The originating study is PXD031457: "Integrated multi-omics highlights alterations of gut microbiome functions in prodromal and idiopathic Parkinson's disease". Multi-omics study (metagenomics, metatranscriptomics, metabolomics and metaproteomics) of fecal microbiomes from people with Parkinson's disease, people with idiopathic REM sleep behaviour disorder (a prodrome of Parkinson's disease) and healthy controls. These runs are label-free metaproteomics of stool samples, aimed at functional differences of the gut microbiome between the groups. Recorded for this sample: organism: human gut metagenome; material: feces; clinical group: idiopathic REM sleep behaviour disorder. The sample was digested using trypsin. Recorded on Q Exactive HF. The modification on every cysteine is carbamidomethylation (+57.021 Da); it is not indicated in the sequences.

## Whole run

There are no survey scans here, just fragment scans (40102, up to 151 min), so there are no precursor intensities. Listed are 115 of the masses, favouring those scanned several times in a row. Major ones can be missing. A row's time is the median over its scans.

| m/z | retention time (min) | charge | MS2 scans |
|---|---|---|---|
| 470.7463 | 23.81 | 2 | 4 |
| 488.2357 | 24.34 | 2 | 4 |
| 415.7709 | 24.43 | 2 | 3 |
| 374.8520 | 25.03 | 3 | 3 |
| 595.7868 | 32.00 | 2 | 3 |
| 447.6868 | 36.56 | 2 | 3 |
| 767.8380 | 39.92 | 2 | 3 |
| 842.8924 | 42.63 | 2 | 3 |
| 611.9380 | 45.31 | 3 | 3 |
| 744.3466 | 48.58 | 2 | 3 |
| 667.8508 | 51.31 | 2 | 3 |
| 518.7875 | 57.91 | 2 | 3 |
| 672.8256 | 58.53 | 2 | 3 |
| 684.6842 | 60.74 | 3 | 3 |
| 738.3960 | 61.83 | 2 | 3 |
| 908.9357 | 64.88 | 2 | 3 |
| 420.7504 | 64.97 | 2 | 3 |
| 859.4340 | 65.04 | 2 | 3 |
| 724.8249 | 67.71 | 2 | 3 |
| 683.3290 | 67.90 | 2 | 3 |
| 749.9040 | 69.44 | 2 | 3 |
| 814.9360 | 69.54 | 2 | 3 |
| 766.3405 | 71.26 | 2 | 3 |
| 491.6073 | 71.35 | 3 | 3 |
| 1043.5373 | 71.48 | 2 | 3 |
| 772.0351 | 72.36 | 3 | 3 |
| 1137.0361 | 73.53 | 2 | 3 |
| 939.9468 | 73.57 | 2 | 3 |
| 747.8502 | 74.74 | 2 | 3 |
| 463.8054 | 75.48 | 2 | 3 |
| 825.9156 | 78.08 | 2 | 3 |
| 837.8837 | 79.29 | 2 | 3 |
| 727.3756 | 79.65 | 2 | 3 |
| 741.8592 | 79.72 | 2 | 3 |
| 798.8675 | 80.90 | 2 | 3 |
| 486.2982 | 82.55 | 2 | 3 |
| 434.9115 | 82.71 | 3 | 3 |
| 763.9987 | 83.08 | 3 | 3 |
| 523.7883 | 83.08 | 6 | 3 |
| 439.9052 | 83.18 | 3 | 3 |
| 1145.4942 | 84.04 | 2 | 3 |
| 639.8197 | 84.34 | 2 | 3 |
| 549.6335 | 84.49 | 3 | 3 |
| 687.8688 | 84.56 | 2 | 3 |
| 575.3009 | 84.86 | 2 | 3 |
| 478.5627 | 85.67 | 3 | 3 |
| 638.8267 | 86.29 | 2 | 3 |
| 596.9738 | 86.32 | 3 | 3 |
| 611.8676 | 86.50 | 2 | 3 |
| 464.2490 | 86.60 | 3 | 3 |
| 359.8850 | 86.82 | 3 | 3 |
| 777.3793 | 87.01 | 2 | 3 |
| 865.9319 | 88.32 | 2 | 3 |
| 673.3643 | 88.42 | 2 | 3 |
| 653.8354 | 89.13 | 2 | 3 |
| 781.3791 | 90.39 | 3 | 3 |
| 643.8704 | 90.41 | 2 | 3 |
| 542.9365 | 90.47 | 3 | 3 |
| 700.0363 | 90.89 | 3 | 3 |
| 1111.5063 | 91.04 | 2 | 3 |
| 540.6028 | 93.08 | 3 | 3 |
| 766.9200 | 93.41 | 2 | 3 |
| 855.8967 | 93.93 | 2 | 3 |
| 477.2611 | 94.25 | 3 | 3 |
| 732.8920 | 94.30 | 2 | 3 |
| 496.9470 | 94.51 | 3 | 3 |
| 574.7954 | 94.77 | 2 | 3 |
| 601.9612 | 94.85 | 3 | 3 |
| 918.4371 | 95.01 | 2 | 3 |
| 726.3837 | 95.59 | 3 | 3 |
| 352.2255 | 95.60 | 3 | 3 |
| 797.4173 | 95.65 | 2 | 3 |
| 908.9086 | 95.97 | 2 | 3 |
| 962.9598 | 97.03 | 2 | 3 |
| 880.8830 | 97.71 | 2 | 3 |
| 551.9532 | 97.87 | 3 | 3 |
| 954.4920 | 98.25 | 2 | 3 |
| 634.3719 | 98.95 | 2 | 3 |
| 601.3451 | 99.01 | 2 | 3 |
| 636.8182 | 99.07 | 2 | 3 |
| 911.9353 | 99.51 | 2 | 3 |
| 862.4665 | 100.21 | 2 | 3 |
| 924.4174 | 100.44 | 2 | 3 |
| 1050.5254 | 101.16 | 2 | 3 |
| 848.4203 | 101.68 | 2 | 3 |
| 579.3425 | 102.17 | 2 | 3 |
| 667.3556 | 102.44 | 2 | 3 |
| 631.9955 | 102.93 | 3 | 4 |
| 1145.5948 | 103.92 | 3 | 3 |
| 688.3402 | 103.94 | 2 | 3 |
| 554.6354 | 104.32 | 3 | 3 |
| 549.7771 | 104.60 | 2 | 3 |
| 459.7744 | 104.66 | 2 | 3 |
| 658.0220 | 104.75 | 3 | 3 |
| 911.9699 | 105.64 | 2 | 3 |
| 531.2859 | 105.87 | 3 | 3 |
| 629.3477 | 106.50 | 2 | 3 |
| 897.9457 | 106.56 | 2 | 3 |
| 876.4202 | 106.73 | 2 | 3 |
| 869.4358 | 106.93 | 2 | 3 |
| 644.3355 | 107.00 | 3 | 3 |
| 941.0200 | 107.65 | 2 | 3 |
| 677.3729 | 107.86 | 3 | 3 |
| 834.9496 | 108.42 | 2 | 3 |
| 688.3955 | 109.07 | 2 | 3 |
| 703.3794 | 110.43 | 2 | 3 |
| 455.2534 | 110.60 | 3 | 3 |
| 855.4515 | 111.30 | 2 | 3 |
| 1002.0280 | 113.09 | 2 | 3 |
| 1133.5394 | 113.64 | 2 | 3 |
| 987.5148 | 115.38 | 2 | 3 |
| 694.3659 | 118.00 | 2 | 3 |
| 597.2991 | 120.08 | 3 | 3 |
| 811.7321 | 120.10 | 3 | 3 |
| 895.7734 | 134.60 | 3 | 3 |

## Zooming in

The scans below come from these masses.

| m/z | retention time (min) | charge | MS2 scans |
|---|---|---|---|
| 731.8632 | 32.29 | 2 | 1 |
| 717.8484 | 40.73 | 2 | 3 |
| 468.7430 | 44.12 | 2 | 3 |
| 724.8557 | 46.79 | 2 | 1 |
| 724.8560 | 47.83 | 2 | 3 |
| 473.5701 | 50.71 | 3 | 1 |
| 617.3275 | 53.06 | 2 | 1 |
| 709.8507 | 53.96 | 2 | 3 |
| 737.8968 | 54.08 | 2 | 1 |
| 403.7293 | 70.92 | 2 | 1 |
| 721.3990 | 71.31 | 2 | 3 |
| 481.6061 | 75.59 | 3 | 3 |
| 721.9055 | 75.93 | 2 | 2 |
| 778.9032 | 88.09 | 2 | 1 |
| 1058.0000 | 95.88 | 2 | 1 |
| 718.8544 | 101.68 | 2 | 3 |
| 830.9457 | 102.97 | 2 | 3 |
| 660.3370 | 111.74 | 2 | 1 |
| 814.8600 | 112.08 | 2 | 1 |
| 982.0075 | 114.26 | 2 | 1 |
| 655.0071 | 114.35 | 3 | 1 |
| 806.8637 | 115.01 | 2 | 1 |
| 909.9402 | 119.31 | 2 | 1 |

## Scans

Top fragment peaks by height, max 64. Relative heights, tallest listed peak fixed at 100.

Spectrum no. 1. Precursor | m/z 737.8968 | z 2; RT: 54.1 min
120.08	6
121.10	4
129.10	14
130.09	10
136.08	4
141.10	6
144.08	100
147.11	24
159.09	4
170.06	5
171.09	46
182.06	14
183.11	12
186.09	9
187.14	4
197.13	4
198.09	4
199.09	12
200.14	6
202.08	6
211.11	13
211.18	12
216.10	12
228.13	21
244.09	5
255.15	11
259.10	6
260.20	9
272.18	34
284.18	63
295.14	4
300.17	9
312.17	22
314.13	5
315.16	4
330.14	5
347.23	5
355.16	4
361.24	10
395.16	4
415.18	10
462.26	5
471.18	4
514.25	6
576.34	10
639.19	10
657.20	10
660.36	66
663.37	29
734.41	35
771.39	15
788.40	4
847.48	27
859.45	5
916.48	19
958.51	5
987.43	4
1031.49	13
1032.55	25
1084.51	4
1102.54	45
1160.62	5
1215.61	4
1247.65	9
Explained peaks:
147.11 → y1 +K
260.20 → y2 +L
361.24 → y3 +T
576.34 → y6 +GSA
663.37 → y7 +S
734.41 → y8 +A
847.48 → y9 +L
1032.55 → y11 +GQ
1160.62 → y13 +GA
1247.65 → y14 +S
228.13 → b2 +LN
315.16 → b3 +S
1215.61 → b14
129.10 → y1-H2O
130.09 → y1-NH3
958.51 → y10-NH3
211.11 → b2-NH3
355.16 → b4-NH3
200.14 → a2
186.09 → internal-GAG
198.09 → internal-SGA-H2O
216.10 → internal-SGA
259.10 → internal-NSG
330.14 → internal-NSGA
Proposed sequence: LNSGAGQLASGSATLK, probability 0.99

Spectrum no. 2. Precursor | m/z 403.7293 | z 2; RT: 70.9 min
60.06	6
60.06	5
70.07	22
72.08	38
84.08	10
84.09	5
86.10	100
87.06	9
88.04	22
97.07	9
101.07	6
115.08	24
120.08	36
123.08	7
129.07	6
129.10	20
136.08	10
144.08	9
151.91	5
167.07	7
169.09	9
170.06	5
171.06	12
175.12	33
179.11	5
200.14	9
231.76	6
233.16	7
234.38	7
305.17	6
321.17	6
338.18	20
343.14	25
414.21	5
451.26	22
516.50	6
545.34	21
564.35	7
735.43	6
Explained peaks:
175.12 → y1 +R
338.18 → y2 +Y
451.26 → y3 +L
564.35 → y4 +I
129.07 → b2 +AG
101.07 → a2
86.10 → imm L/I
87.06 → imm N
136.08 → imm Y
Proposed sequence: AGNILYR, probability 0.98

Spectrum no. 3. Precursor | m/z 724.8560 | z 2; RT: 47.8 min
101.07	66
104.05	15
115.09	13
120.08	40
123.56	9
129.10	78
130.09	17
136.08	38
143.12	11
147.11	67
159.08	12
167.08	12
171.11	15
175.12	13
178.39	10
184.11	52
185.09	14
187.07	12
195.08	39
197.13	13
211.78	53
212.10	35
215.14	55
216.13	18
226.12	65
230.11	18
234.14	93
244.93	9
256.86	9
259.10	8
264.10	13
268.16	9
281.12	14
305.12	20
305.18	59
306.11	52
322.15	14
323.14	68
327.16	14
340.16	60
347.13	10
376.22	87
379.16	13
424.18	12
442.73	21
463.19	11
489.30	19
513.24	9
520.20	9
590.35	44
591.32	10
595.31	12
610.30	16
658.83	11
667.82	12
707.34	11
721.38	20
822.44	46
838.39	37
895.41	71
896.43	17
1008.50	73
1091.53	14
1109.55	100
Explained peaks:
147.11 → y1 +K
234.14 → y2 +S
305.18 → y3 +A
376.22 → y4 +A
489.30 → y5 +I
590.35 → y6 +T
1008.50 → y10
1109.55 → y11 +T
667.82 → y13++ +PQ
212.10 → b2 +NP
340.16 → b3 +Q
129.10 → y1-H2O
130.09 → y1-NH3
216.13 → y2-H2O
1091.53 → y11-H2O
610.30 → y12-H2O++
658.83 → y13-H2O++
195.08 → b2-NH3
322.15 → b3-H2O
323.14 → b3-NH3
424.18 → b4-NH3
184.11 → a2
159.08 → internal-TG
197.13 → internal-TI-H2O
215.14 → internal-TI
226.12 → internal-PQ
230.11 → internal-QT
327.16 → internal-PQT
101.07 → imm Q
104.05 → imm M
Proposed sequence: NPQTGAE(me)M(ox)TIAASK, probability 0.85

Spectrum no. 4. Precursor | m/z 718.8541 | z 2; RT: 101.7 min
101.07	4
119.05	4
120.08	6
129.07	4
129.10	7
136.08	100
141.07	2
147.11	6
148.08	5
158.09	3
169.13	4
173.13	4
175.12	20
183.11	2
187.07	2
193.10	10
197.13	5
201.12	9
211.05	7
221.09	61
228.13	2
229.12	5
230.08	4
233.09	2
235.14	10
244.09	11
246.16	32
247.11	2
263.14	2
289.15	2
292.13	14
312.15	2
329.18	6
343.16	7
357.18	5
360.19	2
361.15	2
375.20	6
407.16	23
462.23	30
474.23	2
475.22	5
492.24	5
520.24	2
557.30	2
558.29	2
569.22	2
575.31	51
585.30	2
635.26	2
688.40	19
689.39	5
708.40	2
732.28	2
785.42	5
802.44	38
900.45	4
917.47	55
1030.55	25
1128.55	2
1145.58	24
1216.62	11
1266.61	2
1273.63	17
Explained peaks:
175.12 → y1 +R
246.16 → y2 +A
375.20 → y3 +E
462.23 → y4 +S
575.31 → y5 +L
688.40 → y6 +I
802.44 → y7 +N
917.47 → y8 +D
1030.55 → y9 +L
1145.58 → y10 +D
1216.62 → y11 +A
1273.63 → y12 +G
221.09 → b2 +YG
292.13 → b3 +A
407.16 → b4 +D
520.24 → b5 +L
635.26 → b6 +D
158.09 → y1-NH3
557.30 → y5-H2O
558.29 → y5-NH3
785.42 → y7-NH3
900.45 → y8-NH3
1128.55 → y10-NH3
732.28 → b7-NH3
193.10 → a2
492.24 → a5
101.07 → internal-GA-CO
129.07 → internal-GA
173.13 → internal-LS-CO
183.11 → internal-LS-H2O
187.07 → internal-AD
201.12 → internal-LS
228.13 → internal-NI
229.12 → internal-DL
230.08 → internal-DN
244.09 → internal-GAD
343.16 → internal-LDN
357.18 → internal-GADL
136.08 → imm Y
Proposed sequence: YGADLDNILSEAR, probability 0.99

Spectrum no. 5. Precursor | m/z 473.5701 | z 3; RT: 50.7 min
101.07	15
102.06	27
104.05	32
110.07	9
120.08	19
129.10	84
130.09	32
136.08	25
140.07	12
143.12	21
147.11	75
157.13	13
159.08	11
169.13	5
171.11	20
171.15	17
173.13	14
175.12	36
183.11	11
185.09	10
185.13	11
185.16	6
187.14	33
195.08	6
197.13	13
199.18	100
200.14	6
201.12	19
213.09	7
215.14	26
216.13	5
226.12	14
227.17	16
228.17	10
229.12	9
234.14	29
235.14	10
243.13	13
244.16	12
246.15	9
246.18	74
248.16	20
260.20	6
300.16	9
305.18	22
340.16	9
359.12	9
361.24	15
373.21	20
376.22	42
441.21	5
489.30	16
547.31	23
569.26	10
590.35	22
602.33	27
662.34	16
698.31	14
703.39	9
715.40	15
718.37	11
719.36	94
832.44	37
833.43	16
Compared with scan 3, the neutral mass is about 30.01 Da lighter. Recurring here: scan 3's b3, y1, y2, y3, y4, y5 and y6.
Explained peaks:
147.11 → y1 +K
234.14 → y2 +S
305.18 → y3 +A
376.22 → y4 +A
489.30 → y5 +I
590.35 → y6 +T
340.16 → b3 +NPQ
441.21 → b4 +T
569.26 → b6 +GA
698.31 → b7 +E
129.10 → y1-H2O
130.09 → y1-NH3
216.13 → y2-H2O
703.39 → y7-H2O
195.08 → b2-NH3
101.07 → imm Q
102.06 → imm E
104.05 → imm M
Proposed sequence: NPQTGAEMTIAASK, probability 0.99

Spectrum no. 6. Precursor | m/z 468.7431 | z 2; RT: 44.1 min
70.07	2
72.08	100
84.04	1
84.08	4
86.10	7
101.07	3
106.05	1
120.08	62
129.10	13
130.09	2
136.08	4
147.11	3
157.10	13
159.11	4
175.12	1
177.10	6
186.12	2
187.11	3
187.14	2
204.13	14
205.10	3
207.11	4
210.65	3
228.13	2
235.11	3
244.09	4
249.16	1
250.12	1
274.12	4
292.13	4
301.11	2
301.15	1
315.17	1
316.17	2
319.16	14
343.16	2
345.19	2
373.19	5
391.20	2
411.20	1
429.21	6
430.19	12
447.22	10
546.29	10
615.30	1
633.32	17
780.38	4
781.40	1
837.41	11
Explained peaks:
147.11 → y1 +K
204.13 → y2 +G
319.16 → y3 +D
447.22 → y4 +Q
546.29 → y5 +V
633.32 → y6 +S
780.38 → y7 +F
837.41 → y8 +G
157.10 → b2 +VG
391.20 → b4 +FS
130.09 → y1-NH3
186.12 → y2-H2O
187.11 → y2-NH3
301.15 → y3-H2O
429.21 → y4-H2O
430.19 → y4-NH3
615.30 → y6-H2O
373.19 → b4-H2O
129.10 → a2
177.10 → internal-GF-CO
205.10 → internal-GF
207.11 → internal-FS-CO
228.13 → internal-VQ
235.11 → internal-FS
244.09 → internal-QD
274.12 → internal-GFS-H2O
292.13 → internal-GFS
301.11 → internal-QDG
315.17 → internal-SVQ
343.16 → internal-VQD
72.08 → imm V
84.04 → imm Q-NH3
84.08 → imm K-NH3
101.07 → imm Q
120.08 → imm F
Proposed sequence: VGFSVQDGK, probability 0.99

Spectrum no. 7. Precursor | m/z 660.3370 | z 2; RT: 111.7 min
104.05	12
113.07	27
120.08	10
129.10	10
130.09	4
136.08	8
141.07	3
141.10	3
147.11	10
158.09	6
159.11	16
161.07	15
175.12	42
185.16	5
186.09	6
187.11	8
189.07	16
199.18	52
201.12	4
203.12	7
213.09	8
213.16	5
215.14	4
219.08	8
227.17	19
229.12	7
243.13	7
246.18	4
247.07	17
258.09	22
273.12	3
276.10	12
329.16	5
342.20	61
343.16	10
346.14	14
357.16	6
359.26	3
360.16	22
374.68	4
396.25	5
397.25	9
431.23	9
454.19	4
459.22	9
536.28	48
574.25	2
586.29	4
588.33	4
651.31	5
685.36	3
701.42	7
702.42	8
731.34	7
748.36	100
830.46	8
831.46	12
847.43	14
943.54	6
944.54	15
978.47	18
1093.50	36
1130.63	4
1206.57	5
Explained peaks:
175.12 → y1 +R
536.28 → y4 +FVD
651.31 → y5 +D
748.36 → y6 +P
374.68 → y6++
847.43 → y7 +V
978.47 → y8 +M
1093.50 → y9 +D
1206.57 → y10 +L
227.17 → b2 +IL
342.20 → b3 +D
158.09 → y1-NH3
273.12 → y2-NH3
731.34 → y6-NH3
199.18 → a2
201.12 → internal-LD-CO
213.09 → internal-PD
219.08 → internal-DM-CO
229.12 → internal-LD
247.07 → internal-DM
346.14 → internal-DMV
360.16 → internal-LDM
459.22 → internal-LDMV
574.25 → internal-PDFVD
104.05 → imm M
120.08 → imm F
Proposed sequence: ILDMVPDFVDR, probability 0.99
Probable co-eluting peptide: GMSVLELNDLVK (2+, m/z 659.36): y1 147.11, b2 189.07, y2 246.18, b3 276.10, y3 359.26, y5 588.33, y6 701.42, y7 830.46, y8 943.54

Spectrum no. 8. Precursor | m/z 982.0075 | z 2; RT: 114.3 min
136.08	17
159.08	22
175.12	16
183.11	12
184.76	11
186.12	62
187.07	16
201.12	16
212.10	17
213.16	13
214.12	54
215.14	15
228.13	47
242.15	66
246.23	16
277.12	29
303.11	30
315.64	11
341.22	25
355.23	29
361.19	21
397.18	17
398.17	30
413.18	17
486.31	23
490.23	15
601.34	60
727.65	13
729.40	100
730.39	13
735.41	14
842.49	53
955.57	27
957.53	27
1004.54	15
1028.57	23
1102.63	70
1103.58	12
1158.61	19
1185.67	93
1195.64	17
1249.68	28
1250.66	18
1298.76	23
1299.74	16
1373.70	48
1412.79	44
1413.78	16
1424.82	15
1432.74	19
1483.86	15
Explained peaks:
175.12 → y1 +R
601.34 → y5
729.40 → y6 +Q
842.49 → y7 +I
955.57 → y8 +L
1102.63 → y9 +F
1249.68 → y10 +M(ox)
187.07 → b2 +DA
1185.67 → y10-CH4SO
1298.76 → y11-CH4SO
1412.79 → y12-CH4SO
730.39 → y12-NH3++
398.17 → b4-H2O
159.08 → a2
355.23 → internal-LIQ
Proposed sequence: DAQTANIM(ox)FLIQQANLR, probability 0.99

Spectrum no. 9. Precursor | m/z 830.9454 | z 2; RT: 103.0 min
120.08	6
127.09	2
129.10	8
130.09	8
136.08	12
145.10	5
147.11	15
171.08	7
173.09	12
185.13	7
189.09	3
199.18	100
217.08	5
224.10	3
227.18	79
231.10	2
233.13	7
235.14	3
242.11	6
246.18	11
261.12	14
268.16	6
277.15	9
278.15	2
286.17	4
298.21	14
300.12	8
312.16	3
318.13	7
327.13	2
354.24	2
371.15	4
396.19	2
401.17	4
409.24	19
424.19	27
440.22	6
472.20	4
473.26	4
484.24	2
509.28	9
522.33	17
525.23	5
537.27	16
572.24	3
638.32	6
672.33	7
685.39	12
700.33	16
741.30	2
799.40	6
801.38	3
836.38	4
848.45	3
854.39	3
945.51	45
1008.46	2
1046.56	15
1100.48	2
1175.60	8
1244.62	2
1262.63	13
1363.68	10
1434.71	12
Explained peaks:
147.11 → y1 +K
246.18 → y2 +V
409.24 → y3 +Y
522.33 → y4 +L
685.39 → y5 +Y
848.45 → y6 +Y
945.51 → y7 +P
473.26 → y7++
1046.56 → y8 +T
1175.60 → y9 +E
1262.63 → y10 +S
1363.68 → y11 +T
1434.71 → y12 +A
227.18 → b2 +LL
298.21 → b3 +A
129.10 → y1-H2O
130.09 → y1-NH3
1244.62 → y10-H2O
199.18 → a2
145.10 → internal-AT-CO
171.08 → internal-TS-H2O
173.09 → internal-AT
185.13 → internal-LA
189.09 → internal-TS
217.08 → internal-SE
231.10 → internal-ET
233.13 → internal-PY-CO
261.12 → internal-PY
268.16 → internal-LAT-H2O
277.15 → internal-YL
286.17 → internal-LAT
300.12 → internal-TSE-H2O
318.13 → internal-TSE
327.13 → internal-YY
424.19 → internal-PYY
440.22 → internal-YYL
525.23 → internal-TPYY
537.27 → internal-PYYL
700.33 → internal-PYYLY
799.40 → internal-PYYLYV
136.08 → imm Y
Proposed sequence: LLATSETPYYLYVK, probability 0.99

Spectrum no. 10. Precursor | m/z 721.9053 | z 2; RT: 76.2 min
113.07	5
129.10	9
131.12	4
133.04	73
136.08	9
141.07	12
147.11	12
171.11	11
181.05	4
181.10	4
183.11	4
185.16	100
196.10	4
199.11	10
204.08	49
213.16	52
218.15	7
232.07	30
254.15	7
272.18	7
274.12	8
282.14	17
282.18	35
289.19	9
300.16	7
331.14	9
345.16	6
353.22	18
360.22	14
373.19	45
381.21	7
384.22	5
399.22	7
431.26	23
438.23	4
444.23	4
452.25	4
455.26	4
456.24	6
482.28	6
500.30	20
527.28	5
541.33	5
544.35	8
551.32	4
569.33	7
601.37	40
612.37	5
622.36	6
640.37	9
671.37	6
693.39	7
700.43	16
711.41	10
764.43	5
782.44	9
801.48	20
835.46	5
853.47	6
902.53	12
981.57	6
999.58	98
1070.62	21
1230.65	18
Explained peaks:
147.11 → y1 +K
218.15 → y2 +A
289.19 → y3 +A
360.22 → y4 +A
431.26 → y5 +A
544.35 → y6 +I
601.37 → y7 +G
700.43 → y8 +V
801.48 → y9 +T
902.53 → y10 +T
999.58 → y11 +P
500.30 → y11++
1070.62 → y12 +A
1230.65 → y13 +C
213.16 → b2 +VI
373.19 → b3 +C
444.23 → b4 +A
129.10 → y1-H2O
981.57 → y11-H2O
185.16 → a2
171.11 → internal-GI
181.10 → internal-PT-H2O
199.11 → internal-PT
204.08 → internal-CA-CO
232.07 → internal-CA
274.12 → internal-IC
282.14 → internal-PTT-H2O
300.16 → internal-PTT
345.16 → internal-ICA
399.22 → internal-PTTV
456.24 → internal-PTTVG
569.33 → internal-PTTVGI
133.04 → imm C(cam)
Proposed sequence: VICAPTTVGIAAAAK, probability 0.99

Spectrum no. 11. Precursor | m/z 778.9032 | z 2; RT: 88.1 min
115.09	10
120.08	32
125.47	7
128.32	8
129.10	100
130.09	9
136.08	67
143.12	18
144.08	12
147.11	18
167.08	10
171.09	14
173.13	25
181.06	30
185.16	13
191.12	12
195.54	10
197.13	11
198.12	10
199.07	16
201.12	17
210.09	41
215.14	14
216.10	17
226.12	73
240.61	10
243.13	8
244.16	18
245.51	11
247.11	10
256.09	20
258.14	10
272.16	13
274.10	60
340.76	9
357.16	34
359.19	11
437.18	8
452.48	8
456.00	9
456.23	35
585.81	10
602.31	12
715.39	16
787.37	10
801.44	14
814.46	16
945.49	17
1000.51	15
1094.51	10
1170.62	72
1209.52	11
Explained peaks:
147.11 → y1 +K
244.16 → y2 +P
602.31 → y5 +EQT
715.39 → y6 +I
814.46 → y7 +V
945.49 → y8 +M
1170.62 → y10 +PQ
585.81 → y10++
274.10 → b3 +ESG
129.10 → y1-H2O
130.09 → y1-NH3
199.07 → b2-H2O
256.09 → b3-H2O
258.14 → internal-SGL
357.16 → internal-PQM
Proposed sequence: ESGLPQMVIEQTPK, probability 0.99

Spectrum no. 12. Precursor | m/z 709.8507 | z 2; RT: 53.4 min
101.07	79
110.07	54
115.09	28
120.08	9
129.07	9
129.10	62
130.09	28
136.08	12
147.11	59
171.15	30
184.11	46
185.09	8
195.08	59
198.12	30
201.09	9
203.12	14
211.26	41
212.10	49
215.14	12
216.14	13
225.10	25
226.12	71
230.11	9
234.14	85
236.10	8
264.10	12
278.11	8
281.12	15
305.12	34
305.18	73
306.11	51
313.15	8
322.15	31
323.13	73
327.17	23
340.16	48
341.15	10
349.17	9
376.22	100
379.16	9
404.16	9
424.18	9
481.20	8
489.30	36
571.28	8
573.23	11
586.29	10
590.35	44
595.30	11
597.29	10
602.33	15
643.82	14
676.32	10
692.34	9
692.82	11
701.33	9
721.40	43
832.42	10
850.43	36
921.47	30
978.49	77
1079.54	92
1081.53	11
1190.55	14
Same neutral mass as scan 5, at another charge, but 3 min later. Recurring here: that scan's b3, y1, y2, y3, y4, y5 and y6.
Explained peaks:
147.11 → y1 +K
234.14 → y2 +S
305.18 → y3 +A
376.22 → y4 +A
489.30 → y5 +I
590.35 → y6 +T
721.40 → y7 +M
850.43 → y8 +E
921.47 → y9 +A
978.49 → y10 +G
1079.54 → y11 +T
212.10 → b2 +NP
340.16 → b3 +Q
129.10 → y1-H2O
130.09 → y1-NH3
216.14 → y2-H2O
832.42 → y8-H2O
595.30 → y12-H2O++
643.82 → y13-H2O++
195.08 → b2-NH3
322.15 → b3-H2O
323.13 → b3-NH3
424.18 → b4-NH3
481.20 → b5-NH3
184.11 → a2
129.07 → internal-GA
198.12 → internal-PQ-CO
201.09 → internal-AE
215.14 → internal-TI
226.12 → internal-PQ
230.11 → internal-QT
327.17 → internal-PQT
101.07 → imm Q
Proposed sequence: NPQTGAEMTIAASK, probability 0.99

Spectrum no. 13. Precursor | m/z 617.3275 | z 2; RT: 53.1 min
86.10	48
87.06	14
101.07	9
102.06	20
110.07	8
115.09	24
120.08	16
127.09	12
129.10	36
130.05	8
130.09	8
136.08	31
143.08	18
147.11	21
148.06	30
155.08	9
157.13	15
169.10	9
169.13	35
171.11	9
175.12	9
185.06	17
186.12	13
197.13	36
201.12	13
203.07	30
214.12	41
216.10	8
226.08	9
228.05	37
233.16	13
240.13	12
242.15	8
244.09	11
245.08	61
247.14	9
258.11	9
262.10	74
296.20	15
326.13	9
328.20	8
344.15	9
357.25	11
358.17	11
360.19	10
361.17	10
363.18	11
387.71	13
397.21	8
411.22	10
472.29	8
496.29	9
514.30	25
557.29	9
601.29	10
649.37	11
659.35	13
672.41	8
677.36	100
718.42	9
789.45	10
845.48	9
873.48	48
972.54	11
Explained peaks:
148.06 → y1 +E
262.10 → y2 +N
361.17 → y3 +V
557.29 → y5 +PV
328.20 → b3 +KQA
514.30 → b5 +SV
677.36 → b6 +Y
387.71 → b7++ +P
873.48 → b8 +V
972.54 → b9 +V
130.05 → y1-H2O
244.09 → y2-H2O
245.08 → y2-NH3
344.15 → y3-NH3
240.13 → b2-NH3
496.29 → b5-H2O
659.35 → b6-H2O
649.37 → a6
845.48 → a8
169.13 → internal-PV-CO
186.12 → internal-VN-CO
197.13 → internal-PV
214.12 → internal-VN
296.20 → internal-PVV
360.19 → internal-VYP
87.06 → imm N
101.07 → imm Q
102.06 → imm E
136.08 → imm Y
Proposed sequence: KQASVYPVVNE, probability 0.99

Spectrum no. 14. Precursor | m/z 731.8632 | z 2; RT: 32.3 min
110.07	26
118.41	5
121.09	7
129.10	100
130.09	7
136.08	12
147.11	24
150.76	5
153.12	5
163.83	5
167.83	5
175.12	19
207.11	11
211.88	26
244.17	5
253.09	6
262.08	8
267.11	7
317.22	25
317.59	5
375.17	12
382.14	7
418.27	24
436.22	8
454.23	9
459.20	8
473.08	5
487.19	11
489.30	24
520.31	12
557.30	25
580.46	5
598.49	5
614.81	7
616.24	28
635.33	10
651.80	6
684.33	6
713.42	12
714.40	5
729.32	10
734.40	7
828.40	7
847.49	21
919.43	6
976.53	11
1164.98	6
Explained peaks:
147.11 → y1 +K
520.31 → y5
635.33 → y6 +D
734.40 → y7 +V
847.49 → y8 +L
976.53 → y9 +E
557.30 → y10++ +H
614.81 → y11++ +D
487.19 → b4
616.24 → b5 +E
729.32 → b6 +L
828.40 → b7 +V
129.10 → y1-H2O
130.09 → y1-NH3
207.11 → a2
382.14 → internal-DHE
110.07 → imm H
136.08 → imm Y
Proposed sequence: AYDHELVDSSAKK, probability 0.99

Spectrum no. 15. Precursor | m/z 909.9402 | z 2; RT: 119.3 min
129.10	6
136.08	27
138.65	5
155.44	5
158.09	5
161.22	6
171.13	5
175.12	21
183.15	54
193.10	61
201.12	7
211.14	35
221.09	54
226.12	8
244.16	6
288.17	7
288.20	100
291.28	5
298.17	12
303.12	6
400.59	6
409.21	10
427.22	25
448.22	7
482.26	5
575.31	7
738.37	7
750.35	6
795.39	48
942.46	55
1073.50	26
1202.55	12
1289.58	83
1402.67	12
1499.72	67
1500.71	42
Explained peaks:
175.12 → y1 +R
288.20 → y2 +L
575.31 → y5 +ATD
738.37 → y6 +Y
795.39 → y7 +G
942.46 → y8 +F
1073.50 → y9 +M
1202.55 → y10 +E
1289.58 → y11 +S
1402.67 → y12 +L
1499.72 → y13 +P
750.35 → y13++
221.09 → b2 +GY
158.09 → y1-NH3
193.10 → a2
183.15 → internal-PL-CO
201.12 → internal-LS
211.14 → internal-PL
298.17 → internal-PLS
427.22 → internal-PLSE
136.08 → imm Y
Proposed sequence: GYVPLSEMFGYATDLR, probability 0.99

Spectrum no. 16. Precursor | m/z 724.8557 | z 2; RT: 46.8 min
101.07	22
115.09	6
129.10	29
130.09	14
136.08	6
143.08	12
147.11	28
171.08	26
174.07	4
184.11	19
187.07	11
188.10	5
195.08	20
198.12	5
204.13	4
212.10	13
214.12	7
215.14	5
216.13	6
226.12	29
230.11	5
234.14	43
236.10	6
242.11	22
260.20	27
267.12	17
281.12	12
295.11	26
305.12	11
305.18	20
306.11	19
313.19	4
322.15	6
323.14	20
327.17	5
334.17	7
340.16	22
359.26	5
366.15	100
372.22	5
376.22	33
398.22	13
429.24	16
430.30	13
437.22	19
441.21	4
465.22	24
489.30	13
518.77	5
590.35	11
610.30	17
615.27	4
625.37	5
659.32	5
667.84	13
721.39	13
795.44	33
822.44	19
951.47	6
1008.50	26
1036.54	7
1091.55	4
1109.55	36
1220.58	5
Same precursor as scan 3. Shared peaks include that scan's y2, y3, y4, y5, y6, y10, y11 and y13++.
Explained peaks:
147.11 → y1 +K
234.14 → y2 +S
305.18 → y3 +A
376.22 → y4 +A
489.30 → y5 +I
590.35 → y6 +T
951.47 → y9 +AE(me)M(ox)
1008.50 → y10 +G
1109.55 → y11 +T
667.84 → y13++ +PQ
212.10 → b2 +NP
340.16 → b3 +Q
129.10 → y1-H2O
130.09 → y1-NH3
216.13 → y2-H2O
1220.58 → y12-NH3
610.30 → y12-H2O++
659.32 → y13-NH3++
195.08 → b2-NH3
322.15 → b3-H2O
323.14 → b3-NH3
184.11 → a2
230.11 → internal-TGA
327.17 → internal-PQT
101.07 → imm Q
Proposed sequence: NPQTGAE(me)M(ox)TIAASK, probability 0.85

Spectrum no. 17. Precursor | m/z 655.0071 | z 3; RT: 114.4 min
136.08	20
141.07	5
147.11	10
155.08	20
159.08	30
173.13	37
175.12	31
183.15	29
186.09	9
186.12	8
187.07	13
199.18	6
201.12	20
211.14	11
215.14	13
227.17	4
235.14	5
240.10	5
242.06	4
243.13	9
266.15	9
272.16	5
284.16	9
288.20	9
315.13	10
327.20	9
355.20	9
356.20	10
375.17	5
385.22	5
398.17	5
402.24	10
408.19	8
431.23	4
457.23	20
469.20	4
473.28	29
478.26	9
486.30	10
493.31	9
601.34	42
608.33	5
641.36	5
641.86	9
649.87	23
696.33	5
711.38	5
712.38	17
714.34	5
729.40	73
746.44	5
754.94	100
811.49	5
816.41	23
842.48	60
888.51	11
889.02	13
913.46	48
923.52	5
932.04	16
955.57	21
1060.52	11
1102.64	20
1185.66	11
Same neutral mass as scan 8, at another charge and at about the same time. Shared peaks include scan 8's b2, y1, y5, y6, y7, y8 and y9.
Explained peaks:
175.12 → y1 +R
288.20 → y2 +L
402.24 → y3 +N
473.28 → y4 +A
601.34 → y5 +Q
729.40 → y6 +Q
842.48 → y7 +I
955.57 → y8 +L
1102.64 → y9 +F
187.07 → b2 +DA
315.13 → b3 +Q
714.34 → b7
385.22 → y3-NH3
712.38 → y6-NH3
398.17 → b4-H2O
469.20 → b5-H2O
696.33 → b7-H2O
159.08 → a2
375.17 → internal-NIM(ox)
Proposed sequence: DAQTANIM(ox)FLIQQANLR, probability 0.99

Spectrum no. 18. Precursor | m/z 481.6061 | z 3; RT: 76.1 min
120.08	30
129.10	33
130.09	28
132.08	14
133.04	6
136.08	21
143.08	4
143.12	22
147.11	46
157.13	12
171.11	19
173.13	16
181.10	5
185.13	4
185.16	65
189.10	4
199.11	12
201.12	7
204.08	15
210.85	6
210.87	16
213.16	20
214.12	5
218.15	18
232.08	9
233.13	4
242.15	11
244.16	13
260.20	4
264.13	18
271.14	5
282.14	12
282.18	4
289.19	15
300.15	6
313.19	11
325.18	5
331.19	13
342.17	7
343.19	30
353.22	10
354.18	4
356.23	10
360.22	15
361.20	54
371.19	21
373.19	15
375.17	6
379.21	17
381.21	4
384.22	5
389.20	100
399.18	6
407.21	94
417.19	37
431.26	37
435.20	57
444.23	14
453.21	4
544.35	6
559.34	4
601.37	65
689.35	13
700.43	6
Same neutral mass as scan 10, at another charge and at about the same time. Recurring here: scan 10's y1, y2, y3, y4, y5, y6, y7 and y8.
Explained peaks:
147.11 → y1 +K
218.15 → y2 +A
289.19 → y3 +A
360.22 → y4 +A
431.26 → y5 +A
544.35 → y6 +I
601.37 → y7 +G
700.43 → y8 +V
213.16 → b2 +VI
373.19 → b3 +C
444.23 → b4 +A
129.10 → y1-H2O
130.09 → y1-NH3
201.12 → y2-NH3
185.16 → a2
214.12 → internal-AAA
242.15 → internal-GIA
282.14 → internal-PTT-H2O
300.15 → internal-PTT
313.19 → internal-GIAA
133.04 → imm C(cam)
Proposed sequence: VICAPTTVGIAAAAK, probability 0.99

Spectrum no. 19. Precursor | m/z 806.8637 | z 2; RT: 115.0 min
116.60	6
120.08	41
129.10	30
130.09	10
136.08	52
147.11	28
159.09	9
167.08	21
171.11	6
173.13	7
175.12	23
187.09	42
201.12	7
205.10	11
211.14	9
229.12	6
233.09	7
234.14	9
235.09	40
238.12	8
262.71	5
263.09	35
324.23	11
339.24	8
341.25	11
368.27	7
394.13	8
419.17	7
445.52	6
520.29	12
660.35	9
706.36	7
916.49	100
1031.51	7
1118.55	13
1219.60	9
Explained peaks:
175.12 → y1 +R
520.29 → y4 +MLT
706.36 → y6 +AD
916.49 → y8 +PI
1031.51 → y9 +D
1118.55 → y10 +S
1219.60 → y11 +T
263.09 → b2 +MM
394.13 → b3 +M
235.09 → a2
205.10 → internal-MT-CO
211.14 → internal-PI
233.09 → internal-MT
Proposed sequence: MMMTSDPIADMLTR, probability 0.99

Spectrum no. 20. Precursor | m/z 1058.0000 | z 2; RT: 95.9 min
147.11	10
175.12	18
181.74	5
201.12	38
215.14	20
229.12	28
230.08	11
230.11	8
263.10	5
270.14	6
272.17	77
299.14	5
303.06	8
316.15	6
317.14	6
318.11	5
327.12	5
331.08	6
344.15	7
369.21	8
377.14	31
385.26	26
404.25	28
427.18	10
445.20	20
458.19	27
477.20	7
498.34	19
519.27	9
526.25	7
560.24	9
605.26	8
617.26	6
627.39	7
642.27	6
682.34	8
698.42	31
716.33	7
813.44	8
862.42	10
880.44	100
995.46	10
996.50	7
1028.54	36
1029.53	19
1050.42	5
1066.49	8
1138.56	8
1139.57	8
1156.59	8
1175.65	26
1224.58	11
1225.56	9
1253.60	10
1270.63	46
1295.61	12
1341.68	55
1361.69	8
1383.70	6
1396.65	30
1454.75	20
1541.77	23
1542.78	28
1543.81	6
Explained peaks:
147.11 → y1 +K
404.25 → y4 +GTV
519.27 → y5 +D
682.34 → y6 +Y
880.44 → y8 +PT
995.46 → y9 +D
1066.49 → y10 +A
1224.58 → y12 +SA
1295.61 → y13 +A
1396.65 → y14 +T
229.12 → b2 +DI
458.19 → b4 +ND
605.26 → b5 +F
862.42 → y8-H2O
201.12 → a2
230.11 → internal-ASA
377.14 → internal-NDF
477.20 → internal-DPTY
Proposed sequence: DINDFITASAADPTYDGTVK as its M+1 isotope, probability 0.99

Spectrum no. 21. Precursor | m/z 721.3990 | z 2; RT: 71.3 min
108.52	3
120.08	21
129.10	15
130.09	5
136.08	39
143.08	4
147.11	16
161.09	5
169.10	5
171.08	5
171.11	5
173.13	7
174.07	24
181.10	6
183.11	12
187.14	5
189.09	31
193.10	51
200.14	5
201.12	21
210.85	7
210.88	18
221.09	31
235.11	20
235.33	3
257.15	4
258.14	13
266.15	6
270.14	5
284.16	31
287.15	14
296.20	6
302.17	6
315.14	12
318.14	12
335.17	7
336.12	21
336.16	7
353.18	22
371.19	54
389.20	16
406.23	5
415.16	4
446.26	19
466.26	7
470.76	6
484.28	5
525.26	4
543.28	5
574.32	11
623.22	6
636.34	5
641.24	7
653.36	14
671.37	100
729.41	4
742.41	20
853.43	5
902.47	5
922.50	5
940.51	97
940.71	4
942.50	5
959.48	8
Explained peaks:
147.11 → y1 +K
406.23 → y4 +TGT
574.32 → y6 +PA
671.37 → y7 +P
742.41 → y8 +A
940.51 → y10 +PT
470.76 → y10++
189.09 → b2 +ST
302.17 → b3 +I
389.20 → b4 +S
129.10 → y1-H2O
130.09 → y1-NH3
653.36 → y7-H2O
922.50 → y10-H2O
171.08 → b2-H2O
284.16 → b3-H2O
371.19 → b4-H2O
484.28 → b5-H2O
161.09 → a2
169.10 → internal-AP
173.13 → internal-IS-CO
183.11 → internal-IS-H2O
201.12 → internal-IS
266.15 → internal-APP
270.14 → internal-PTA
Proposed sequence: STISLPTAPPATGTK, probability 0.99

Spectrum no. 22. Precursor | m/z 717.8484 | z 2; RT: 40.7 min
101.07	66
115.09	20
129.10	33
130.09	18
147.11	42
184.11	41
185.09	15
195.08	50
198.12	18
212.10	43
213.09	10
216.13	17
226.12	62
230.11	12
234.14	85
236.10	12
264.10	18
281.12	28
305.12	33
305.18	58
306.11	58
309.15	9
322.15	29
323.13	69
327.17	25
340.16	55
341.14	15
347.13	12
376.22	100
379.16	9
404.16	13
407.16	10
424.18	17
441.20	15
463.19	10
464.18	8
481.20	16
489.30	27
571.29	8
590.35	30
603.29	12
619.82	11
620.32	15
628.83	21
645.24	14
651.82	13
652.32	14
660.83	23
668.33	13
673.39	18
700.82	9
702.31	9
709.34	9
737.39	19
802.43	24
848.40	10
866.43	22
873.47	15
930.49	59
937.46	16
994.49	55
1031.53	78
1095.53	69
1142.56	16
Compared with scan 16, this peptide measures about 14.01 Da lighter. Shared peaks include that scan's b2, b3, y1, y2, y3, y4, y5 and y6. Shifted by that mass, divided by the ion's charge: scan 16's y9 to 937.46, y10 to 994.49, y11 to 1095.53, y13++ to 660.83.
Explained peaks:
147.11 → y1 +K
234.14 → y2 +S
305.18 → y3 +A
376.22 → y4 +A
489.30 → y5 +I
590.35 → y6 +T
737.39 → y7 +M(ox)
866.43 → y8 +E
937.46 → y9 +A
994.49 → y10 +G
1095.53 → y11 +T
660.83 → y13++ +PQ
212.10 → b2 +NP
340.16 → b3 +Q
441.20 → b4 +T
129.10 → y1-H2O
130.09 → y1-NH3
216.13 → y2-H2O
673.39 → y7-CH4SO
802.43 → y8-CH4SO
930.49 → y10-CH4SO
1031.53 → y11-CH4SO
603.29 → y12-H2O++
628.83 → y13-CH4SO++
651.82 → y13-H2O++
652.32 → y13-NH3++
195.08 → b2-NH3
322.15 → b3-H2O
323.13 → b3-NH3
424.18 → b4-NH3
481.20 → b5-NH3
184.11 → a2
198.12 → internal-PQ-CO
226.12 → internal-PQ
230.11 → internal-QT
309.15 → internal-PQT-H2O
327.17 → internal-PQT
101.07 → imm Q
Proposed sequence: NPQTGAEM(ox)TIAASK, probability 0.99

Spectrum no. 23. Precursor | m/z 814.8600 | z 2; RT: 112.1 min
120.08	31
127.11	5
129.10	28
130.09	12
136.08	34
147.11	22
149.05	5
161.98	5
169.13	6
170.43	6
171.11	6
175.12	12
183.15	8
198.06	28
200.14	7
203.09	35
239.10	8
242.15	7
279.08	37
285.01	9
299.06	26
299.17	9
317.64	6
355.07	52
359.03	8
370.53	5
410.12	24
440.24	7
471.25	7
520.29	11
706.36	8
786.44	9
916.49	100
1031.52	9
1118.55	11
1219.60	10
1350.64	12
Compared with scan 19, the neutral mass is about 15.99 Da heavier. Shared peaks include that scan's y1, y4, y6, y8, y9, y10 and y11. Shifted by that mass: that scan's b2 to 279.08, b3 to 410.12.
Explained peaks:
175.12 → y1 +R
520.29 → y4 +MLT
706.36 → y6 +AD
916.49 → y8 +PI
1031.52 → y9 +D
1118.55 → y10 +S
1219.60 → y11 +T
1350.64 → y12 +M
279.08 → b2 +M(ox)M
410.12 → b3 +M
Proposed sequence: M(ox)MMTSDPIADMLTR, probability 0.50; else MM(ox)MTSDPIADMLTR, probability 0.50

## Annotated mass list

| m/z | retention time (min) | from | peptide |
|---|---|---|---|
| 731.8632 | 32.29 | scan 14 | AYDHELVDSSAKK |
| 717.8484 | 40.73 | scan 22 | NPQTGAEM(ox)TIAASK |
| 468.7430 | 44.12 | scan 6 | VGFSVQDGK |
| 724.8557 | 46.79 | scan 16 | NPQTGAE(me)M(ox)TIAASK |
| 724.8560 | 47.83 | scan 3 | NPQTGAE(me)M(ox)TIAASK |
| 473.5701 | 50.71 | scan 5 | NPQTGAEMTIAASK |
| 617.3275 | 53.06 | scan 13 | KQASVYPVVNE |
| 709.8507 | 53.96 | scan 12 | NPQTGAEMTIAASK |
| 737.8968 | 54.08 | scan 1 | LNSGAGQLASGSATLK |
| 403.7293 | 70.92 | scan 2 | AGNILYR |
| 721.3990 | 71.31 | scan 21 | STISLPTAPPATGTK |
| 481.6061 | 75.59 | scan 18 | VICAPTTVGIAAAAK |
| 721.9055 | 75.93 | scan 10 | VICAPTTVGIAAAAK |
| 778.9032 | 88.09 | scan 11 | ESGLPQMVIEQTPK |
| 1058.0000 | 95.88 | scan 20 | DINDFITASAADPTYDGTVK as its M+1 isotope |
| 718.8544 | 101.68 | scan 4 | YGADLDNILSEAR |
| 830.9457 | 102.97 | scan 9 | LLATSETPYYLYVK |
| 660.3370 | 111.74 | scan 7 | ILDMVPDFVDR |
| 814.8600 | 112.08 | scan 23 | M(ox)MMTSDPIADMLTR (site uncertain) |
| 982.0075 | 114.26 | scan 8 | DAQTANIM(ox)FLIQQANLR |
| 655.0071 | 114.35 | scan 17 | DAQTANIM(ox)FLIQQANLR |
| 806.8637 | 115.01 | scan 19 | MMMTSDPIADMLTR |
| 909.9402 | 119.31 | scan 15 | GYVPLSEMFGYATDLR |